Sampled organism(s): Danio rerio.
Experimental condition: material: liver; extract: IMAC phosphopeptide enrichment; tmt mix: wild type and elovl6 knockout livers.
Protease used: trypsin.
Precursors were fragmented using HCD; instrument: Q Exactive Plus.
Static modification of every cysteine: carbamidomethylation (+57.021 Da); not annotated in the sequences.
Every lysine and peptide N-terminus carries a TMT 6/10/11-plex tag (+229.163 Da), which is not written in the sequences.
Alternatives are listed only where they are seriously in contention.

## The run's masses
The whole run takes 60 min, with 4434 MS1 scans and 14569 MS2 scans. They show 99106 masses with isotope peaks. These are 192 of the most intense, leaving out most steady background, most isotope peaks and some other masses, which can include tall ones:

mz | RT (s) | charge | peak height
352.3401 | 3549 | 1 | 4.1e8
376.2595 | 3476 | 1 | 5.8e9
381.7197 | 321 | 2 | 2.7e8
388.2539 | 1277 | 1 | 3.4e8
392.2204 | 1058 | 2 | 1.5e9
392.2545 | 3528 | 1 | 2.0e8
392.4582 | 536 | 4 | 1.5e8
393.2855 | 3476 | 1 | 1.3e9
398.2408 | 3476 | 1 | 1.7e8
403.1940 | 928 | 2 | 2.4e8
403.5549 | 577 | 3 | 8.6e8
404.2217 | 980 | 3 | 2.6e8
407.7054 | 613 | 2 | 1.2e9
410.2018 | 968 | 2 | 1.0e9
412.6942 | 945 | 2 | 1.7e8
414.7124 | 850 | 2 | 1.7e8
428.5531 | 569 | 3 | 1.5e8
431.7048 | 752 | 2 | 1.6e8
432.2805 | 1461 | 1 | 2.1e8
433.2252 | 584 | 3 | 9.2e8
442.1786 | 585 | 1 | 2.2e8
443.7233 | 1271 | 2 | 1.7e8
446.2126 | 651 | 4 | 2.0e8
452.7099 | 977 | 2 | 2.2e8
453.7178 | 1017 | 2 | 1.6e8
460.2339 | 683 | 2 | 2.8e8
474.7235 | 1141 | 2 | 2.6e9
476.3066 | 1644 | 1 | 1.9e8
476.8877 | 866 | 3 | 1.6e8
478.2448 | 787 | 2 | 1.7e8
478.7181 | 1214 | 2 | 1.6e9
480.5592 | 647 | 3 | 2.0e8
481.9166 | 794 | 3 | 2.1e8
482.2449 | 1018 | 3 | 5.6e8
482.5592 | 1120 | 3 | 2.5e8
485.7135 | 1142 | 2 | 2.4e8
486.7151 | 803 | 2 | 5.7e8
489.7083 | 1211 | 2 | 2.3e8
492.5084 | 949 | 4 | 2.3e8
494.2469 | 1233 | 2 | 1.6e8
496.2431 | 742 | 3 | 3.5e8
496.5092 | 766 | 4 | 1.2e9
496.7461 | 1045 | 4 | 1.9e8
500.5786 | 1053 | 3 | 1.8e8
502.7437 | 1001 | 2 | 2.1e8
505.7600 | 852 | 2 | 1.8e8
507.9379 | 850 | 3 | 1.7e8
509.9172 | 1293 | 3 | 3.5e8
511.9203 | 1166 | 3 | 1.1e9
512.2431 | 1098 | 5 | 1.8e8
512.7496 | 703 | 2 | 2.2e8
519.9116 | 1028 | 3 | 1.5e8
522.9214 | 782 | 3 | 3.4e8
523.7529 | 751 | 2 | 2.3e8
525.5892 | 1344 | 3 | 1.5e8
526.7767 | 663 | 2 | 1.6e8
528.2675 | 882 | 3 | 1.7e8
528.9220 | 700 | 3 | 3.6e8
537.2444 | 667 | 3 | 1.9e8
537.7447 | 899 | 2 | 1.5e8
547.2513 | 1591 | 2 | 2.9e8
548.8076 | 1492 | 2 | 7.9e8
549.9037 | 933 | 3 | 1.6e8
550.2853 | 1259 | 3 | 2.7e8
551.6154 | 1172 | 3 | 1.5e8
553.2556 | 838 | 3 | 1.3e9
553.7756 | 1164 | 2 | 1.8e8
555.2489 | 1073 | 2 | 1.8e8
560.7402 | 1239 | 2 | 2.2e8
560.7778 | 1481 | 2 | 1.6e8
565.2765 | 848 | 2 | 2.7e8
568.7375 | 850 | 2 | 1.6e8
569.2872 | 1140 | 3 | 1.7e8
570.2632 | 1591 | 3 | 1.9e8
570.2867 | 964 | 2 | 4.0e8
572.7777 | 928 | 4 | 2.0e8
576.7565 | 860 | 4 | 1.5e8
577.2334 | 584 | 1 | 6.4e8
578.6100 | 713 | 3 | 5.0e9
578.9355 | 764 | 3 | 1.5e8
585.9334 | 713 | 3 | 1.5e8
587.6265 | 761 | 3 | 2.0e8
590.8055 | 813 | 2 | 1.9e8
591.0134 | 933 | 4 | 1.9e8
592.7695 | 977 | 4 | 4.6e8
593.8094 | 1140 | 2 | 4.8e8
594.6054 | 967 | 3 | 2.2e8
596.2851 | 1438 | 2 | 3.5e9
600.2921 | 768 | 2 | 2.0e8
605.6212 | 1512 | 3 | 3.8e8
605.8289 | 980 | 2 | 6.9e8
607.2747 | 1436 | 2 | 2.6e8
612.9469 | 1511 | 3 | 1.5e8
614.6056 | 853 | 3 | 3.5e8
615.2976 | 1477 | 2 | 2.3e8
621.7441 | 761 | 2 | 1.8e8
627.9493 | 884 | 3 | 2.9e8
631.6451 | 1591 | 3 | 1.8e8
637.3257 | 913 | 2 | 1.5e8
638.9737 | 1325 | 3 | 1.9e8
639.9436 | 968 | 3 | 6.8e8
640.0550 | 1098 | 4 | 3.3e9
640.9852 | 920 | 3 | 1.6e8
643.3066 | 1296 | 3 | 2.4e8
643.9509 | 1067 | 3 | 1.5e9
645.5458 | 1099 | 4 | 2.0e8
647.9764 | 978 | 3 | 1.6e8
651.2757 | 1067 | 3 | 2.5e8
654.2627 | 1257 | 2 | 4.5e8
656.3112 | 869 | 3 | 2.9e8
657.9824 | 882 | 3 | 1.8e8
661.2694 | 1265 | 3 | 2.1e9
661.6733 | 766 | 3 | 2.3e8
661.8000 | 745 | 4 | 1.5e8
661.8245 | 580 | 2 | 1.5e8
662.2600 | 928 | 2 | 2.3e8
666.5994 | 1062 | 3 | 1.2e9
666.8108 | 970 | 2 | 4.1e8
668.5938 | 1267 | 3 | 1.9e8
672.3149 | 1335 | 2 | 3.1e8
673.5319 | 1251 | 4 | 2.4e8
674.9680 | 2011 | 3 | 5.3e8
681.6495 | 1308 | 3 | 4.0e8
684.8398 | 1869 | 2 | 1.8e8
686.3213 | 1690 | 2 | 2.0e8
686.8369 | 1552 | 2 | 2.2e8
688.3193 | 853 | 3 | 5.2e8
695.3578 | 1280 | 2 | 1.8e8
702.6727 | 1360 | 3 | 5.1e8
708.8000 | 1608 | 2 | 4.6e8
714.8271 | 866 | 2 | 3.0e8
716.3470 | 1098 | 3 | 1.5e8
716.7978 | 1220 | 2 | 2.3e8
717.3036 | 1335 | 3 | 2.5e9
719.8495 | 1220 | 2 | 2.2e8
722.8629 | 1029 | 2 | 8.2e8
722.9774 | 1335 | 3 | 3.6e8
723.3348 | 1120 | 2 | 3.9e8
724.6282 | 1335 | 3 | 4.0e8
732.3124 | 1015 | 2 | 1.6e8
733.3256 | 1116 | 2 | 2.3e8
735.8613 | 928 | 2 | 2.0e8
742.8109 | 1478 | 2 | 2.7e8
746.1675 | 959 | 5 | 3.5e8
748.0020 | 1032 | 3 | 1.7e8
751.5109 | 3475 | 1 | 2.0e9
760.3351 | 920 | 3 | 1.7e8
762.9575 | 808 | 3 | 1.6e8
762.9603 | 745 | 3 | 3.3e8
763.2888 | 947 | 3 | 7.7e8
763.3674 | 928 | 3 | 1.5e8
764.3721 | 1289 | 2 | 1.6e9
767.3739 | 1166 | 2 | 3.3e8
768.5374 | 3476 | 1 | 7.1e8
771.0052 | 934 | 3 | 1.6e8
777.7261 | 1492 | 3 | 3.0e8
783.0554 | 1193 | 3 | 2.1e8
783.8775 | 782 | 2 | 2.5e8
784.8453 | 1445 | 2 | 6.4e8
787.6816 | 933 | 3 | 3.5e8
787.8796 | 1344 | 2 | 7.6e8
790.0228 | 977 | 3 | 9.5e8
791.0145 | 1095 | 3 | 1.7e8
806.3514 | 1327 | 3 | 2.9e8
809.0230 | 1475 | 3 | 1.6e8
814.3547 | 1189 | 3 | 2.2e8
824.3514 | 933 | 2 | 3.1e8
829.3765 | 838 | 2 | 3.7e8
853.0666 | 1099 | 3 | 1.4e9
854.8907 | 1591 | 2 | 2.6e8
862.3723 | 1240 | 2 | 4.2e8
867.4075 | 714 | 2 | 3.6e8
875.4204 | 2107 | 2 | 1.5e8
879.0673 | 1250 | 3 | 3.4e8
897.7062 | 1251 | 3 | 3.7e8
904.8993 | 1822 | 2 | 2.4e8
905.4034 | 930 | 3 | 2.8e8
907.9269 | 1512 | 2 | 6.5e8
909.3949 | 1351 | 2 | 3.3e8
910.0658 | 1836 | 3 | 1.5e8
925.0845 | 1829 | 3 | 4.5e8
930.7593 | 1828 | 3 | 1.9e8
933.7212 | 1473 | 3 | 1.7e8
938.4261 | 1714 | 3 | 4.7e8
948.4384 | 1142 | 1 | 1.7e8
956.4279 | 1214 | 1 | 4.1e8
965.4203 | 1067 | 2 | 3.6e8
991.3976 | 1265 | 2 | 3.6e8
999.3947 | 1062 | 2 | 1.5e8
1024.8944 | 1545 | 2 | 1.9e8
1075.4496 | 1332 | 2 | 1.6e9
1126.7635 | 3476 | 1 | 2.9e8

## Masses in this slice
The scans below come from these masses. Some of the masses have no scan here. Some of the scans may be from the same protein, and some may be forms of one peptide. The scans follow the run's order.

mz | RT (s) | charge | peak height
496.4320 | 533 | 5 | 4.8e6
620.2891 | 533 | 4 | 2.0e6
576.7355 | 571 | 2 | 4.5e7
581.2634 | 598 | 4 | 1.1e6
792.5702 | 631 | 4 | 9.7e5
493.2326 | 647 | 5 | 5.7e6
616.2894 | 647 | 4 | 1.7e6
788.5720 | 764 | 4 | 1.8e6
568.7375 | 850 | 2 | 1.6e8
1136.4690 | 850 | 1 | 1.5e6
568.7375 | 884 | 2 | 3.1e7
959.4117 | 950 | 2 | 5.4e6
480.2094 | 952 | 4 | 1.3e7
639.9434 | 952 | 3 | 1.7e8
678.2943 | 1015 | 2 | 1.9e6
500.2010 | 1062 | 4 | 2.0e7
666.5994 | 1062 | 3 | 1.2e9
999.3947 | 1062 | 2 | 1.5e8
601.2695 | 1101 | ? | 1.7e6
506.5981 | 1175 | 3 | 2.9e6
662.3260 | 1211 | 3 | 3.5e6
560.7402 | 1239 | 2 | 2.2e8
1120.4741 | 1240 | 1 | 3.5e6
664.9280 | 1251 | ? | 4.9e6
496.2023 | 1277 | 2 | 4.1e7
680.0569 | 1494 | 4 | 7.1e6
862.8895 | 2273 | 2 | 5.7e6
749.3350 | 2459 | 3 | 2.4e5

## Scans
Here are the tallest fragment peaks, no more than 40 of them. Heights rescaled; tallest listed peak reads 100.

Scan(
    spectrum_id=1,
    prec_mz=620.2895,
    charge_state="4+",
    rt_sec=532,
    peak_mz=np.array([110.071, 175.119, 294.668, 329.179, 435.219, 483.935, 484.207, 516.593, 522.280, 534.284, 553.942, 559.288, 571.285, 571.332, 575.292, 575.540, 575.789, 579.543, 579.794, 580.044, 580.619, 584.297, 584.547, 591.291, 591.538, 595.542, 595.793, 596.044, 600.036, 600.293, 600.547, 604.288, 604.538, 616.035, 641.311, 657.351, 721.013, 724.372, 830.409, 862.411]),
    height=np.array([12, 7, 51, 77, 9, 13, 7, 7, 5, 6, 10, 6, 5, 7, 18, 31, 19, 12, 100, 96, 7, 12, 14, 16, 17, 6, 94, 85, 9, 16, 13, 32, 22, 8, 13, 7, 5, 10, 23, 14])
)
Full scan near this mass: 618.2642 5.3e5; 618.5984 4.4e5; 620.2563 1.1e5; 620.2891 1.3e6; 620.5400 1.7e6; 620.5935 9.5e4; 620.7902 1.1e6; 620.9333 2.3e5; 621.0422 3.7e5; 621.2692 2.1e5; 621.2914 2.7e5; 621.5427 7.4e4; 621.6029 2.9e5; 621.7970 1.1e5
Proposed peptide: RSDS(+79.97)PDNKHM(+15.99)DNTGHGR
Est. probability: 0.90
Marked peaks: 110.071: Imm-H, 175.119: y1, 294.668: b3++, 329.179: b4-H3PO4++, 435.219: b6-H3PO4++, 484.207: b6++, 595.793: parent-H3PO4++++, 596.044: parent-H3PO4++++ M+1, 604.288: parent-CH4SO++++, 604.538: parent-CH4SO++++ M+1, 616.035: parent-NH3++++, 641.311: y6, 657.351: b4-H3PO4, 830.409: y13-CH4SO++, 862.411: y13++

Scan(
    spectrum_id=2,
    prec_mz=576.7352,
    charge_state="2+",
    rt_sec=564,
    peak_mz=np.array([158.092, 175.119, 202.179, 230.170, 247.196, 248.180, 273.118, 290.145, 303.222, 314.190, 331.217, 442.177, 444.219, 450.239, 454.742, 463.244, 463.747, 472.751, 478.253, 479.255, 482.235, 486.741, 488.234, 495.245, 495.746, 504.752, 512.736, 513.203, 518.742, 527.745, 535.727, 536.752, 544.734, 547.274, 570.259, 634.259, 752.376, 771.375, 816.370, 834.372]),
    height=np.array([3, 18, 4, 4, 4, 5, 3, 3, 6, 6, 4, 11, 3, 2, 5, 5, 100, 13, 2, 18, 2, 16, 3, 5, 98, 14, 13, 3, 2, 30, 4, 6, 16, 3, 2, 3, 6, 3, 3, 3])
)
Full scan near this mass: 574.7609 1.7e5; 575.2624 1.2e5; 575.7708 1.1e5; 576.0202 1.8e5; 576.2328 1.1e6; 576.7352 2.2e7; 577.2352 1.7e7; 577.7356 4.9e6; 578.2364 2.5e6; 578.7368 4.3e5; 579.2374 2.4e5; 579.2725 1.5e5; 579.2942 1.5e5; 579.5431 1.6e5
Proposed peptide: TM(+15.99)S(+79.97)M(+15.99)ADR
Est. probability: 0.99
Marked peaks: 158.092: y1-NH3, 175.119: y1, 230.170: whole tag, 273.118: y2-NH3, 290.145: y2, 303.222: a1, 331.217: b1, 444.219: y4-CH4SO, 478.253: b2, 527.745: parent-H3PO4++, 544.734: parent-CH4SO++, 547.274: b3-H3PO4

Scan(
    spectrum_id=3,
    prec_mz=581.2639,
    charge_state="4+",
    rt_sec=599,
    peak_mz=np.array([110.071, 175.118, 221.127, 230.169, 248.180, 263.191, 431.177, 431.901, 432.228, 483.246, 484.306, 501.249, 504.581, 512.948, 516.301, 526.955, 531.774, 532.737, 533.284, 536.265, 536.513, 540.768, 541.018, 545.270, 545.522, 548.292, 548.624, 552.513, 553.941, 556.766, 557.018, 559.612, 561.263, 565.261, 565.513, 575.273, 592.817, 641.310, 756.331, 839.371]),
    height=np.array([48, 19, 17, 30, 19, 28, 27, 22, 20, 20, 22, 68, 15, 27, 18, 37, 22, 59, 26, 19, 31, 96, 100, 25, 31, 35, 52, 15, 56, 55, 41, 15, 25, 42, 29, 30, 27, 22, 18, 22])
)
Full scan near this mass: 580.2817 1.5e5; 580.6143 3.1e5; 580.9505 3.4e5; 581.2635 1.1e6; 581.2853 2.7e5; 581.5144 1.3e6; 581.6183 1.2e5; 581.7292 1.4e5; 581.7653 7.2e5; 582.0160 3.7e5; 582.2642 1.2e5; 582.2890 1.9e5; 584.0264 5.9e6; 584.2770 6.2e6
Proposed peptide: SDS(+79.97)PDNKHM(+15.99)DNTGHGR
Est. probability: 0.90
Marked peaks: 110.071: Imm-H, 175.118: y1, 230.169: whole tag, 432.228: b2, 501.249: b3-H3PO4, 504.581: y11+++, 556.766: parent-H3PO4++++, 557.018: parent-H3PO4++++ M+1, 565.261: parent-CH4SO++++, 565.513: parent-CH4SO++++ M+1, 575.273: y13+++, 592.817: b7-H3PO4++, 641.310: y6, 756.331: y7, 839.371: y8-CH4SO

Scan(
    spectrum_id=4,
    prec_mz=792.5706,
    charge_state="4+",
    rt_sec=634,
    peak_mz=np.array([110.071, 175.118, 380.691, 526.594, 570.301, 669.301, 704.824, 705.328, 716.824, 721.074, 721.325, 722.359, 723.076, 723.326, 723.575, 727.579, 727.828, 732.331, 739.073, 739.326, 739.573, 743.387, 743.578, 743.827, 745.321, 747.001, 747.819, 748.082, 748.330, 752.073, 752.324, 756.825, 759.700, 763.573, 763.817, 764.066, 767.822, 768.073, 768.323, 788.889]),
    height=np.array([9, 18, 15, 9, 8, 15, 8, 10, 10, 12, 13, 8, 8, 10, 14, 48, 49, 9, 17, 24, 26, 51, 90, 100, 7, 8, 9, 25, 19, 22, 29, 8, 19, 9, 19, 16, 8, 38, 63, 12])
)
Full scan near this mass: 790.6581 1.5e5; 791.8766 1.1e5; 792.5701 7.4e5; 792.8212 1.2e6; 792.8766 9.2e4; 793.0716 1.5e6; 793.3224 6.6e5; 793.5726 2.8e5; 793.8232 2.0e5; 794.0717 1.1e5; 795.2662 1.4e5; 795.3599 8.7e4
Proposed peptide: GSRDDKTCT(+79.97)DS(+79.97)EHEM(+15.99)DHQNDR
Est. probability: 0.20
Alternative assignments: GSRDDKT(+79.97)CTDS(+79.97)EHEM(+15.99)DHQNDR [0.20]; GS(+79.97)RDDKTCTDS(+79.97)EHEM(+15.99)DHQNDR [0.10]
Marked peaks, assuming the first: 110.071: Imm-H, 175.118: y1, 380.691: b5++, 669.301: y5, 768.073: parent-H3PO4++++, 768.323: parent-H3PO4++++ M+1, 788.889: b10-H3PO4++

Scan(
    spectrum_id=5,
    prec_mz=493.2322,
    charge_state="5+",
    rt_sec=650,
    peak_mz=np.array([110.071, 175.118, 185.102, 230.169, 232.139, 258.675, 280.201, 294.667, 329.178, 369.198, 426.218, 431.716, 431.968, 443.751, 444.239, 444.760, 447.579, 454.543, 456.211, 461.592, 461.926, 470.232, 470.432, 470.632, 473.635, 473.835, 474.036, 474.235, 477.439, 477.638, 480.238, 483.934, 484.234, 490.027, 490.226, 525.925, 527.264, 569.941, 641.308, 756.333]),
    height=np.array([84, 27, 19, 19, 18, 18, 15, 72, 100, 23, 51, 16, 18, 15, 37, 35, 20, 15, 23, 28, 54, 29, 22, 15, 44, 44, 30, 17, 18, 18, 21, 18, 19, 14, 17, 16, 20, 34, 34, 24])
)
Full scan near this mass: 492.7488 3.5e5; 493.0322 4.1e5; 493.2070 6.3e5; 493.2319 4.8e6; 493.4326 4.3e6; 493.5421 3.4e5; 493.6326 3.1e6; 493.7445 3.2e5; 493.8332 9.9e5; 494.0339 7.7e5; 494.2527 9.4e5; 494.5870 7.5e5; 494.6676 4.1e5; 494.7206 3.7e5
Relative to scan 1, the neutral mass is about 16.00 Da lighter. Recurring here: scan 1's b3++, y1 and y6.
Proposed peptide: RSDS(+79.97)PDNKHMDNTGHGR
Est. probability: 0.98
Marked peaks: 110.071: Imm-H, 175.118: y1, 185.102: y3++, 230.169: whole tag, 232.139: y2, 294.667: b3++, 329.178: b4-H3PO4++, 369.198: y3, 426.218: y4, 473.635: parent-H3PO4^5, 473.835: parent-H3PO4^5 M+1, 474.036: parent-H3PO4^5 M+2, 474.235: parent-H3PO4^5 M+3, 480.238: b8+++, 525.925: b9+++, 527.264: y5, 569.941: y13+++, 641.308: y6, 756.333: y7

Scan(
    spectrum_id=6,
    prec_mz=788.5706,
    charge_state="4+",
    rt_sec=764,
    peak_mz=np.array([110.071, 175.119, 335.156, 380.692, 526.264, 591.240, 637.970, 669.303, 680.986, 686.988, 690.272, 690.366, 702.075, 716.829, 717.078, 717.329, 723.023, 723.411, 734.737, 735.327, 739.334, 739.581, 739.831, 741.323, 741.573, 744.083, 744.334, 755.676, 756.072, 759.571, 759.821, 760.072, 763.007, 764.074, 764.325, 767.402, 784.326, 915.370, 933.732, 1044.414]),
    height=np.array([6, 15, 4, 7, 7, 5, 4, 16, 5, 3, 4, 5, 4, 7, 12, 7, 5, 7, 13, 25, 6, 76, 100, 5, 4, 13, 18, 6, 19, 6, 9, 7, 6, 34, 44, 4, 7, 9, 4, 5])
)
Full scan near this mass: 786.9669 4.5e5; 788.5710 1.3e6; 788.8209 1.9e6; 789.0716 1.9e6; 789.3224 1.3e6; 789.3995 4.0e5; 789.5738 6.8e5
Proposed peptide: GSRDDKTCT(+79.97)DS(+79.97)EHEMDHQNDR
Est. probability: 0.35
Alternative assignments: GSRDDKT(+79.97)CTDS(+79.97)EHEMDHQNDR [0.30]; GS(+79.97)RDDKTCTDS(+79.97)EHEMDHQNDR [0.10]; GSRDDKT(+79.97)CT(+79.97)DSEHEMDHQNDR [0.05]
Marked peaks, assuming the first: 110.071: Imm-H, 175.119: y1, 335.156: y5++, 380.692: b5++, 591.240: y9++, 669.303: y5, 690.272: y11-H3PO4++, 764.074: parent-H3PO4++++, 764.325: parent-H3PO4++++ M+1, 784.326: y6, 915.370: y7, 1044.414: y8

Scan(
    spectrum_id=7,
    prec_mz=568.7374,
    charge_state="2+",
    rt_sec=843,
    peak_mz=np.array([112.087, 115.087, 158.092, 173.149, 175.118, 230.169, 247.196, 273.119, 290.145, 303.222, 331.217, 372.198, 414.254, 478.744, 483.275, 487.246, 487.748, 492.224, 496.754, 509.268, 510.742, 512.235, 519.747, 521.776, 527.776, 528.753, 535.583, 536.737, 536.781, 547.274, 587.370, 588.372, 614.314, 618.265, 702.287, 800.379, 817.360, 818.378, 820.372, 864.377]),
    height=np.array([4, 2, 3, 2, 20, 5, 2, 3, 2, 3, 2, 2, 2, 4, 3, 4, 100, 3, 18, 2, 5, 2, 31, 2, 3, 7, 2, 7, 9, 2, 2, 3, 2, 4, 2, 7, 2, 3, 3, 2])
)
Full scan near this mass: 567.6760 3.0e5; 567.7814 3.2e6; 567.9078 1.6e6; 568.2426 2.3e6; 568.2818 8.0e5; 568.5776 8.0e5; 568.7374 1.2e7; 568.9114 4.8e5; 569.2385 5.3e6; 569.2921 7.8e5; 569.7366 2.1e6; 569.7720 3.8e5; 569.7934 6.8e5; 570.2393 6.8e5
Relative to scan 2, the neutral mass is about 16.00 Da lighter. The peaks in common include scan 2's b1, y1 and y2.
Proposed peptide: TM(+15.99)S(+79.97)MADR
Est. probability: 0.95
Marked peaks: 112.087: Imm-R-NH3, 158.092: y1-NH3, 175.118: y1, 230.169: whole tag, 273.119: y2-NH3, 290.145: y2, 303.222: a1, 331.217: b1, 414.254: b2-CH4SO, 492.224: y4, 519.747: parent-H3PO4++, 536.737: parent-CH4SO++, 547.274: b3-H3PO4, 864.377: b6-H3PO4

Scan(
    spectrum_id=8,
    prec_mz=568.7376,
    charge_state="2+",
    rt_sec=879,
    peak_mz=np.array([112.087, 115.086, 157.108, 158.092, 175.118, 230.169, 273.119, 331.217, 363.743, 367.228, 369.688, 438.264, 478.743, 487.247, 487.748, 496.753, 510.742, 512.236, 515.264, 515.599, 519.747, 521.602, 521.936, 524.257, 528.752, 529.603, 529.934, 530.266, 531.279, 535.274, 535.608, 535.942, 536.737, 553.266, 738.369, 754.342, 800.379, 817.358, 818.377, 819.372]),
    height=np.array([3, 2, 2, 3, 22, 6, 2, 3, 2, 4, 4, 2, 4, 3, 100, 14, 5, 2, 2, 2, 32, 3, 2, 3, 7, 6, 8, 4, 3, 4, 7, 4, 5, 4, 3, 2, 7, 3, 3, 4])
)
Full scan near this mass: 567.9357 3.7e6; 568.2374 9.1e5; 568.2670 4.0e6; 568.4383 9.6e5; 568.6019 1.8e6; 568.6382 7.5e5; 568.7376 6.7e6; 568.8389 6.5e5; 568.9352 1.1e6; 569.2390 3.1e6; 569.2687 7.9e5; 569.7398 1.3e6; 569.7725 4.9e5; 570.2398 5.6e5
Proposed peptide: TMS(+79.97)M(+15.99)ADR
Est. probability: 0.95
Marked peaks: 112.087: Imm-R-NH3, 157.108: y1-H2O, 158.092: y1-NH3, 175.118: y1, 230.169: whole tag, 273.119: y2-NH3, 331.217: b1, 519.747: parent-H3PO4++, 531.279: b3-H3PO4, 536.737: parent-CH4SO++

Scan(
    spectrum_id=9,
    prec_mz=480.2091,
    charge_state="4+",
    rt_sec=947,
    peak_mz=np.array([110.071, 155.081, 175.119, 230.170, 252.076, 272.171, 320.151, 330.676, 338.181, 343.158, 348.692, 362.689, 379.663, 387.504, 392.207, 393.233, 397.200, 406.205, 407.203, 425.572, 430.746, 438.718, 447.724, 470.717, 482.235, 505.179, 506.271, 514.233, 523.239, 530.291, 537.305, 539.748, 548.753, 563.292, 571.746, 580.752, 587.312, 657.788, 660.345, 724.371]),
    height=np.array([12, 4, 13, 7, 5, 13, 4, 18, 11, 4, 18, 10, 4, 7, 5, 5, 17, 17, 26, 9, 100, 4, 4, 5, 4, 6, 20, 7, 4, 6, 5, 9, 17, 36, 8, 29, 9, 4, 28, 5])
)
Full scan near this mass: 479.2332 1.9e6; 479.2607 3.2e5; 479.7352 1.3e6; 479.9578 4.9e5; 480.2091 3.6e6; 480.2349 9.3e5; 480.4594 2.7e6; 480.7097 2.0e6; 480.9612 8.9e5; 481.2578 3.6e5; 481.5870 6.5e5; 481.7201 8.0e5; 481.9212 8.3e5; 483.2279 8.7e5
Proposed peptide: YHGHSM(+15.99)SDPGVS(+79.97)YR
Est. probability: 0.99
Marked peaks: 110.071: Imm-H, 155.081: internal PG, 175.119: y1, 230.170: whole tag, 320.151: b6+++, 330.676: y6-H3PO4++, 338.181: y2, 362.689: b4++, 379.663: y6++, 387.504: b8+++, 393.233: b1, 397.200: b5-H2O++, 406.205: b5++, 407.203: y3-H3PO4, 470.717: b6-H2O++, 505.179: y3, 506.271: y4-H3PO4, 514.233: b7-H2O++, 523.239: b7++, 530.291: b2, 563.292: y5-H3PO4, 571.746: b8-H2O++, 580.752: b8++, 587.312: b3, 657.788: b10++, 660.345: y6-H3PO4, 724.371: b4

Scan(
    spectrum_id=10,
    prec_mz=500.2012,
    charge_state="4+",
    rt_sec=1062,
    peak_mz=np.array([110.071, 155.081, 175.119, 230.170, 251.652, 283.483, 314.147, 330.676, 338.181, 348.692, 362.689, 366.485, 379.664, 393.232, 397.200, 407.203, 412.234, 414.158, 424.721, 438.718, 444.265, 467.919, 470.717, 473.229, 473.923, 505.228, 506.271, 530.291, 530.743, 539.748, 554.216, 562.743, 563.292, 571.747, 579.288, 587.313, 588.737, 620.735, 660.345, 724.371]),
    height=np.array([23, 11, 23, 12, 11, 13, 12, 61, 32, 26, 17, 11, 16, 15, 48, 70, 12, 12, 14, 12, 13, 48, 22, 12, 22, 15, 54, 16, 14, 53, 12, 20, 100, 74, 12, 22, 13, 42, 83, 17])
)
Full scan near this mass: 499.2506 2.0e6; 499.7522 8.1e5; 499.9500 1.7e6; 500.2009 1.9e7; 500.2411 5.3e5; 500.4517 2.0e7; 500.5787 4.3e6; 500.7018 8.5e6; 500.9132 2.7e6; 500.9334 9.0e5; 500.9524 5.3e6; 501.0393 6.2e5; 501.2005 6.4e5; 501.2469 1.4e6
Compared with scan 9, the neutral mass is about 79.97 Da heavier. Shared peaks include that scan's b1, b2, b3, b4, b4++, y1, y2 and y6++. Moved by the same mass, divided by the ion's charge: scan 9's b8++ to 620.735, b8+++ to 414.158.
Proposed peptide: YHGHS(+79.97)M(+15.99)SDPGVS(+79.97)YR
Est. probability: 0.98
Marked peaks: 110.071: Imm-H, 155.081: internal PG, 175.119: y1, 230.170: whole tag, 330.676: y6-H3PO4++, 338.181: y2, 362.689: b4++, 379.664: y6++, 393.232: b1, 397.200: b5-H3PO4++, 407.203: y3-H3PO4, 414.158: b8+++, 470.717: b6-H3PO4++, 505.228: y9-H3PO4++, 506.271: y4-H3PO4, 530.291: b2, 554.216: y9++, 563.292: y5-H3PO4, 571.747: b8-H3PO4++, 587.313: b3, 620.735: b8++, 660.345: y6-H3PO4, 724.371: b4

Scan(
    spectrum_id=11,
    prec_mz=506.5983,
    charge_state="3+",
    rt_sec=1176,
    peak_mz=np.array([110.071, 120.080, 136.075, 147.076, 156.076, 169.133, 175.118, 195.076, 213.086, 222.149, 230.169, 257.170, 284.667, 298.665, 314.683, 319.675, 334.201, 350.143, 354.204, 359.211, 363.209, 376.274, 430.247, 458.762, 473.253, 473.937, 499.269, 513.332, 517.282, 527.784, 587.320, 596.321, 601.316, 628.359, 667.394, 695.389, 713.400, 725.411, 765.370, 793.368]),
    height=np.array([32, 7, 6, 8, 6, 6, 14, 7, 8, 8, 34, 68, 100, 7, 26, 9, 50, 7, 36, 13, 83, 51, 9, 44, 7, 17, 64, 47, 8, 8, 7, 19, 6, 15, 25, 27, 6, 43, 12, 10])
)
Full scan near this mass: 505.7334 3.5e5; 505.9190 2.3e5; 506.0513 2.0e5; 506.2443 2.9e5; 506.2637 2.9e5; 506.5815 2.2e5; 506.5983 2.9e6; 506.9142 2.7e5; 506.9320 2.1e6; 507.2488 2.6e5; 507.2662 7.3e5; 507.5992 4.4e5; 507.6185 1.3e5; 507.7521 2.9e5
Proposed peptide: EAS(+79.97)PVPDHK
Est. probability: 0.99
Marked peaks: 110.071: Imm-H, 213.086: internal PD, 230.169: whole tag, 257.170: y2++, 314.683: y3++, 350.143: internal PDH, 354.204: y4-H2O++, 359.211: b1, 363.209: y4++, 376.274: y1, 430.247: b2, 473.937: parent-H3PO4+++, 499.269: b3-H3PO4, 513.332: y2, 596.321: b4-H3PO4, 628.359: y3, 695.389: b5-H3PO4, 725.411: y4, 765.370: a5, 793.368: b5

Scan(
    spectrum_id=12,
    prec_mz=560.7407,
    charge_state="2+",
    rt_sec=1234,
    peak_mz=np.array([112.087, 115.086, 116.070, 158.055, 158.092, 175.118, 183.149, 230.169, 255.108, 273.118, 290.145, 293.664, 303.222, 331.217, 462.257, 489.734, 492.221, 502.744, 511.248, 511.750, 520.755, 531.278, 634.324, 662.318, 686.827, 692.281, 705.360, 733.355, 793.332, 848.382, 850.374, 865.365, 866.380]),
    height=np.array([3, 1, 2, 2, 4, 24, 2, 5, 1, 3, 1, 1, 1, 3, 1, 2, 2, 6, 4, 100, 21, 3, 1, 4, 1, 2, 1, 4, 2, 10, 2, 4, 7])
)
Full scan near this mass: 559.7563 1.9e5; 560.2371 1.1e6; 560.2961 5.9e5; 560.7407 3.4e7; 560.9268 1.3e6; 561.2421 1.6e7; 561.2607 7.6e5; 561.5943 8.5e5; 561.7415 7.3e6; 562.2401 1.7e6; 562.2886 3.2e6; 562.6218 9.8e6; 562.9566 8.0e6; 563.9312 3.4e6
Compared with scan 7, this peptide measures about 15.99 Da lighter. The peaks in common include that scan's b1, y1, y2 and y4.
Proposed peptide: TMS(+79.97)MADR
Est. probability: 0.99
Marked peaks: 112.087: Imm-R-NH3, 158.092: y1-NH3, 175.118: y1, 230.169: whole tag, 273.118: y2-NH3, 290.145: y2, 303.222: a1, 331.217: b1, 462.257: b2, 492.221: y4, 511.750: parent-H3PO4++, 531.278: b3-H3PO4, 662.318: b4-H3PO4, 692.281: y6-H3PO4, 733.355: b5-H3PO4, 848.382: b6-H3PO4

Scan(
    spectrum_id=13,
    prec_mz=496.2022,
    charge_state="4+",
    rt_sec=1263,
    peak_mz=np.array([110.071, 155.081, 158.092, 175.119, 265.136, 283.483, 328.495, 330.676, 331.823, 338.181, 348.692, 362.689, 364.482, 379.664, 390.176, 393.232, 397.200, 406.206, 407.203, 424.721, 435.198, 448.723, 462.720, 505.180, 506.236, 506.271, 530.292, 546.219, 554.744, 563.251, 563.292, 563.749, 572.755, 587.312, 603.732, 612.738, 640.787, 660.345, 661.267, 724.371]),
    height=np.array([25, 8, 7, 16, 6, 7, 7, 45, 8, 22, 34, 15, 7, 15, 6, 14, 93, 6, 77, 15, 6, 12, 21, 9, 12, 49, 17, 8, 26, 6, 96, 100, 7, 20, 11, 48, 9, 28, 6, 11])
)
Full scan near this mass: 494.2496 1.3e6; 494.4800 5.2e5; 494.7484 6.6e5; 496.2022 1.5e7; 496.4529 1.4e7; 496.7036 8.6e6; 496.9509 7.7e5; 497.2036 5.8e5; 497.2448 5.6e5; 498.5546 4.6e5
Relative to scan 10, the neutral mass is about 16.00 Da lighter. Shared peaks include scan 10's b1, b2, b3, b4, b4++, y1, y2 and y6++. Shifted by that mass, divided by the ion's charge: scan 10's b8++ to 612.738, y9++ to 546.219.
Proposed peptide: YHGHS(+79.97)MSDPGVS(+79.97)YR
Est. probability: 0.95
Alternative assignments: YHGHSMS(+79.97)DPGVS(+79.97)YR [0.05]
Marked peaks, assuming the first: 110.071: Imm-H, 155.081: internal PG, 158.092: y1-NH3, 175.119: y1, 330.676: y6-H3PO4++, 338.181: y2, 362.689: b4++, 379.664: y6++, 393.232: b1, 397.200: b5-H3PO4++, 407.203: y3-H3PO4, 462.720: b6-H3PO4++, 505.180: y3, 506.236: b7-H3PO4++, 506.271: y4-H3PO4, 530.292: b2, 546.219: y9++, 563.292: y5-H3PO4, 563.749: b8-H3PO4++, 587.312: b3, 603.732: b8-H2O++, 612.738: b8++, 640.787: b10-H3PO4++, 660.345: y6-H3PO4, 661.267: y5, 724.371: b4

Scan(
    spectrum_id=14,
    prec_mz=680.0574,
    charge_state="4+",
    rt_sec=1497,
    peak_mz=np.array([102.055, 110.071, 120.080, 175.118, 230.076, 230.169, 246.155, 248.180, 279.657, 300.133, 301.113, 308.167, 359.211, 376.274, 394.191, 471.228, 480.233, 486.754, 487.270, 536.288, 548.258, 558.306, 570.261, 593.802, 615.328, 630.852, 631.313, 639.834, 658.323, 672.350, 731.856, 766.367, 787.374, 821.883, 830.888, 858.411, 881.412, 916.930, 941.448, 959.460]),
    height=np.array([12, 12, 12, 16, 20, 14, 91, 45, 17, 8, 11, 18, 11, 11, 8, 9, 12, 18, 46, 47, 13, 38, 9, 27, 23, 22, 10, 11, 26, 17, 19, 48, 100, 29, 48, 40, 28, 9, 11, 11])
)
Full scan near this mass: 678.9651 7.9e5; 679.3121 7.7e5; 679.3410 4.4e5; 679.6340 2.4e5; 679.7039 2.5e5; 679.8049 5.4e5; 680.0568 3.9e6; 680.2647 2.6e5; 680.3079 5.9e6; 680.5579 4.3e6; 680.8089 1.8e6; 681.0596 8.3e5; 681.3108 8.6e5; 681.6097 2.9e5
Proposed peptide: no confident match

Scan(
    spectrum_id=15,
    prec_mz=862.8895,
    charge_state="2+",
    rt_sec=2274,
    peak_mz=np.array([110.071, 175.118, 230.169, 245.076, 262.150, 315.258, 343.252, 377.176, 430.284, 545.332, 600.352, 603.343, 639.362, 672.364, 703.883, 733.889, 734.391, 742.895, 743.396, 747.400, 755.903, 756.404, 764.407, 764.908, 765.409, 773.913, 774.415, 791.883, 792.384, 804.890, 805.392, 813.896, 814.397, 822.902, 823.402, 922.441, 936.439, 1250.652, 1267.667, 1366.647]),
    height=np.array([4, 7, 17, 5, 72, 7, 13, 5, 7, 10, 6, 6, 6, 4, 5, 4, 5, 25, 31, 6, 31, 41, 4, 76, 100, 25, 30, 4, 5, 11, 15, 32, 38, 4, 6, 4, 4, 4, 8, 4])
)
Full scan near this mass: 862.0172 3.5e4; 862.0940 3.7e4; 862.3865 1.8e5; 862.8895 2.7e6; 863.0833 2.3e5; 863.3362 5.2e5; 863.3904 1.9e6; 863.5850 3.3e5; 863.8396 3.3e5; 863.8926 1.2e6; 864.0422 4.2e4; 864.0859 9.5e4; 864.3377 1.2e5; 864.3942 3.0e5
Proposed peptide: ISTS(+79.97)QES(+79.97)LLDSR
Est. probability: 0.60
Alternative assignments: IST(+79.97)SQES(+79.97)LLDSR [0.35]
Marked peaks, assuming the first: 175.118: y1, 230.169: whole tag, 262.150: y2, 315.258: a1, 343.252: b1, 377.176: y3, 430.284: b2, 600.352: b4-H3PO4, 603.343: y5, 672.364: y6-H3PO4, 813.896: parent-H3PO4++, 814.397: parent-H3PO4++ M+1

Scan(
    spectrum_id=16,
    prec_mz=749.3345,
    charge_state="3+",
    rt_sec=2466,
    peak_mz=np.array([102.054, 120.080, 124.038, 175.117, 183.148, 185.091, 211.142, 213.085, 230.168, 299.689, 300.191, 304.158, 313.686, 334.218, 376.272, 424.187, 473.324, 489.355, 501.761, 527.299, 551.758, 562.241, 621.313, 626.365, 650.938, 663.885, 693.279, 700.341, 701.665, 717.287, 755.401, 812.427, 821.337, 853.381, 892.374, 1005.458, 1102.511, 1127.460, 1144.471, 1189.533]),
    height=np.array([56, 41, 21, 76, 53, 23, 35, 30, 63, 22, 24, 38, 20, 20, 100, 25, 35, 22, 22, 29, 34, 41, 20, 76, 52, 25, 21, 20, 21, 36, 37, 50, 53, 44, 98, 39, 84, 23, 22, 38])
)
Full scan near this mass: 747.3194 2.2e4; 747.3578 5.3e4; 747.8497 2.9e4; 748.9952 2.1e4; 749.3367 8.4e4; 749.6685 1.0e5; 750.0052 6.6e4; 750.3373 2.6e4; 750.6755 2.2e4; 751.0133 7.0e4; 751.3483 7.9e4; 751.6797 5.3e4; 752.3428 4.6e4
Proposed peptide: VDT(+79.97)VEGM(+15.99)SPLAQMEEER
Est. probability: 0.99
Marked peaks: 102.054: Imm-E, 175.117: y1, 183.148: internal PL-CO, 185.091: internal SP, 211.142: internal PL, 230.168: whole tag, 304.158: y2, 527.299: b3-H3PO4, 551.758: y9++, 562.241: y4, 626.365: b4-H3PO4, 693.279: y5, 755.401: b5-H3PO4, 812.427: b6-H3PO4, 821.337: y6, 853.381: b5, 892.374: y7, 1005.458: y8, 1102.511: y9, 1144.471: b8, 1189.533: y10

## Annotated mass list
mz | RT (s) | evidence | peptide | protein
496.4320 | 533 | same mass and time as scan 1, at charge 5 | RSDS(+79.97)PDNKHM(+15.99)DNTGHGR | waca
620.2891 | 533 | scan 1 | RSDS(+79.97)PDNKHM(+15.99)DNTGHGR | waca
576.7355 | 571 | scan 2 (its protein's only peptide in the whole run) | TM(+15.99)S(+79.97)M(+15.99)ADR | bag2 (rests on one peptide)
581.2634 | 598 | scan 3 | SDS(+79.97)PDNKHM(+15.99)DNTGHGR | waca
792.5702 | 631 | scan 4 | GSRDDKTCT(+79.97)DS(+79.97)EHEM(+15.99)DHQNDR (only a guess) | tbx2b, if the peptide is right
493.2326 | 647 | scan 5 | RSDS(+79.97)PDNKHMDNTGHGR | waca
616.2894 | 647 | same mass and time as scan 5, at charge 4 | RSDS(+79.97)PDNKHMDNTGHGR | waca
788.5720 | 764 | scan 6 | GSRDDKTCT(+79.97)DS(+79.97)EHEMDHQNDR (site uncertain) | tbx2b
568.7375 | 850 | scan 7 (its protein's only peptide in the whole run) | TM(+15.99)S(+79.97)MADR | bag2 (rests on one peptide)
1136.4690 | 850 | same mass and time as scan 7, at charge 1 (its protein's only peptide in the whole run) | TM(+15.99)S(+79.97)MADR | bag2 (rests on one peptide)
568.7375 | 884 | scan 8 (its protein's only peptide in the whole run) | TMS(+79.97)M(+15.99)ADR | bag2 (rests on one peptide)
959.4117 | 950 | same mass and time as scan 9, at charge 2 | YHGHSM(+15.99)SDPGVS(+79.97)YR | pdha1a
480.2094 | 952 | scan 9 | YHGHSM(+15.99)SDPGVS(+79.97)YR | pdha1a
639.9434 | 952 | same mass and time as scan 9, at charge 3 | YHGHSM(+15.99)SDPGVS(+79.97)YR | pdha1a
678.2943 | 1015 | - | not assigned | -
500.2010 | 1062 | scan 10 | YHGHS(+79.97)M(+15.99)SDPGVS(+79.97)YR | pdha1a
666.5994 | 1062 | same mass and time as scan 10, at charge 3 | YHGHS(+79.97)M(+15.99)SDPGVS(+79.97)YR | pdha1a
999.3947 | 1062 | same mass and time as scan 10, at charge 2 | YHGHS(+79.97)M(+15.99)SDPGVS(+79.97)YR | pdha1a
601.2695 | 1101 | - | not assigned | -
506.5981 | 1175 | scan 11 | EAS(+79.97)PVPDHK | tbx2b
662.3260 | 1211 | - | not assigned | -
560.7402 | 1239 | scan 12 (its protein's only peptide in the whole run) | TMS(+79.97)MADR | bag2 (rests on one peptide)
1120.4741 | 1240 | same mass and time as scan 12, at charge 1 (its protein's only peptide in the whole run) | TMS(+79.97)MADR | bag2 (rests on one peptide)
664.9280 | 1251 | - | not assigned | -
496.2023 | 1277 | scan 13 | YHGHS(+79.97)MSDPGVS(+79.97)YR (site uncertain) | pdha1a
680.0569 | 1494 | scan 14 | not assigned | -
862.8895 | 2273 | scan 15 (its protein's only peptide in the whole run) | ISTS(+79.97)QES(+79.97)LLDSR (site uncertain) | dscama (rests on one peptide)
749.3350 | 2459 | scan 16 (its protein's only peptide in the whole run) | VDT(+79.97)VEGM(+15.99)SPLAQMEEER | septin7b (rests on one peptide)

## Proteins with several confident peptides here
- Scans 1, 3 and 5: 2 peptides of WW domain-containing adapter protein with coiled-coil (waca, Q7ZUK7). These scans cover residues 57-73 of its 558 residues.
- Scans 6 and 11: 2 peptides of T-box transcription factor TBX2b (tbx2b, Q7ZTU9). These scans cover residues 338-358 and 634-642 of its 687 residues. Scan 4 may belong here too.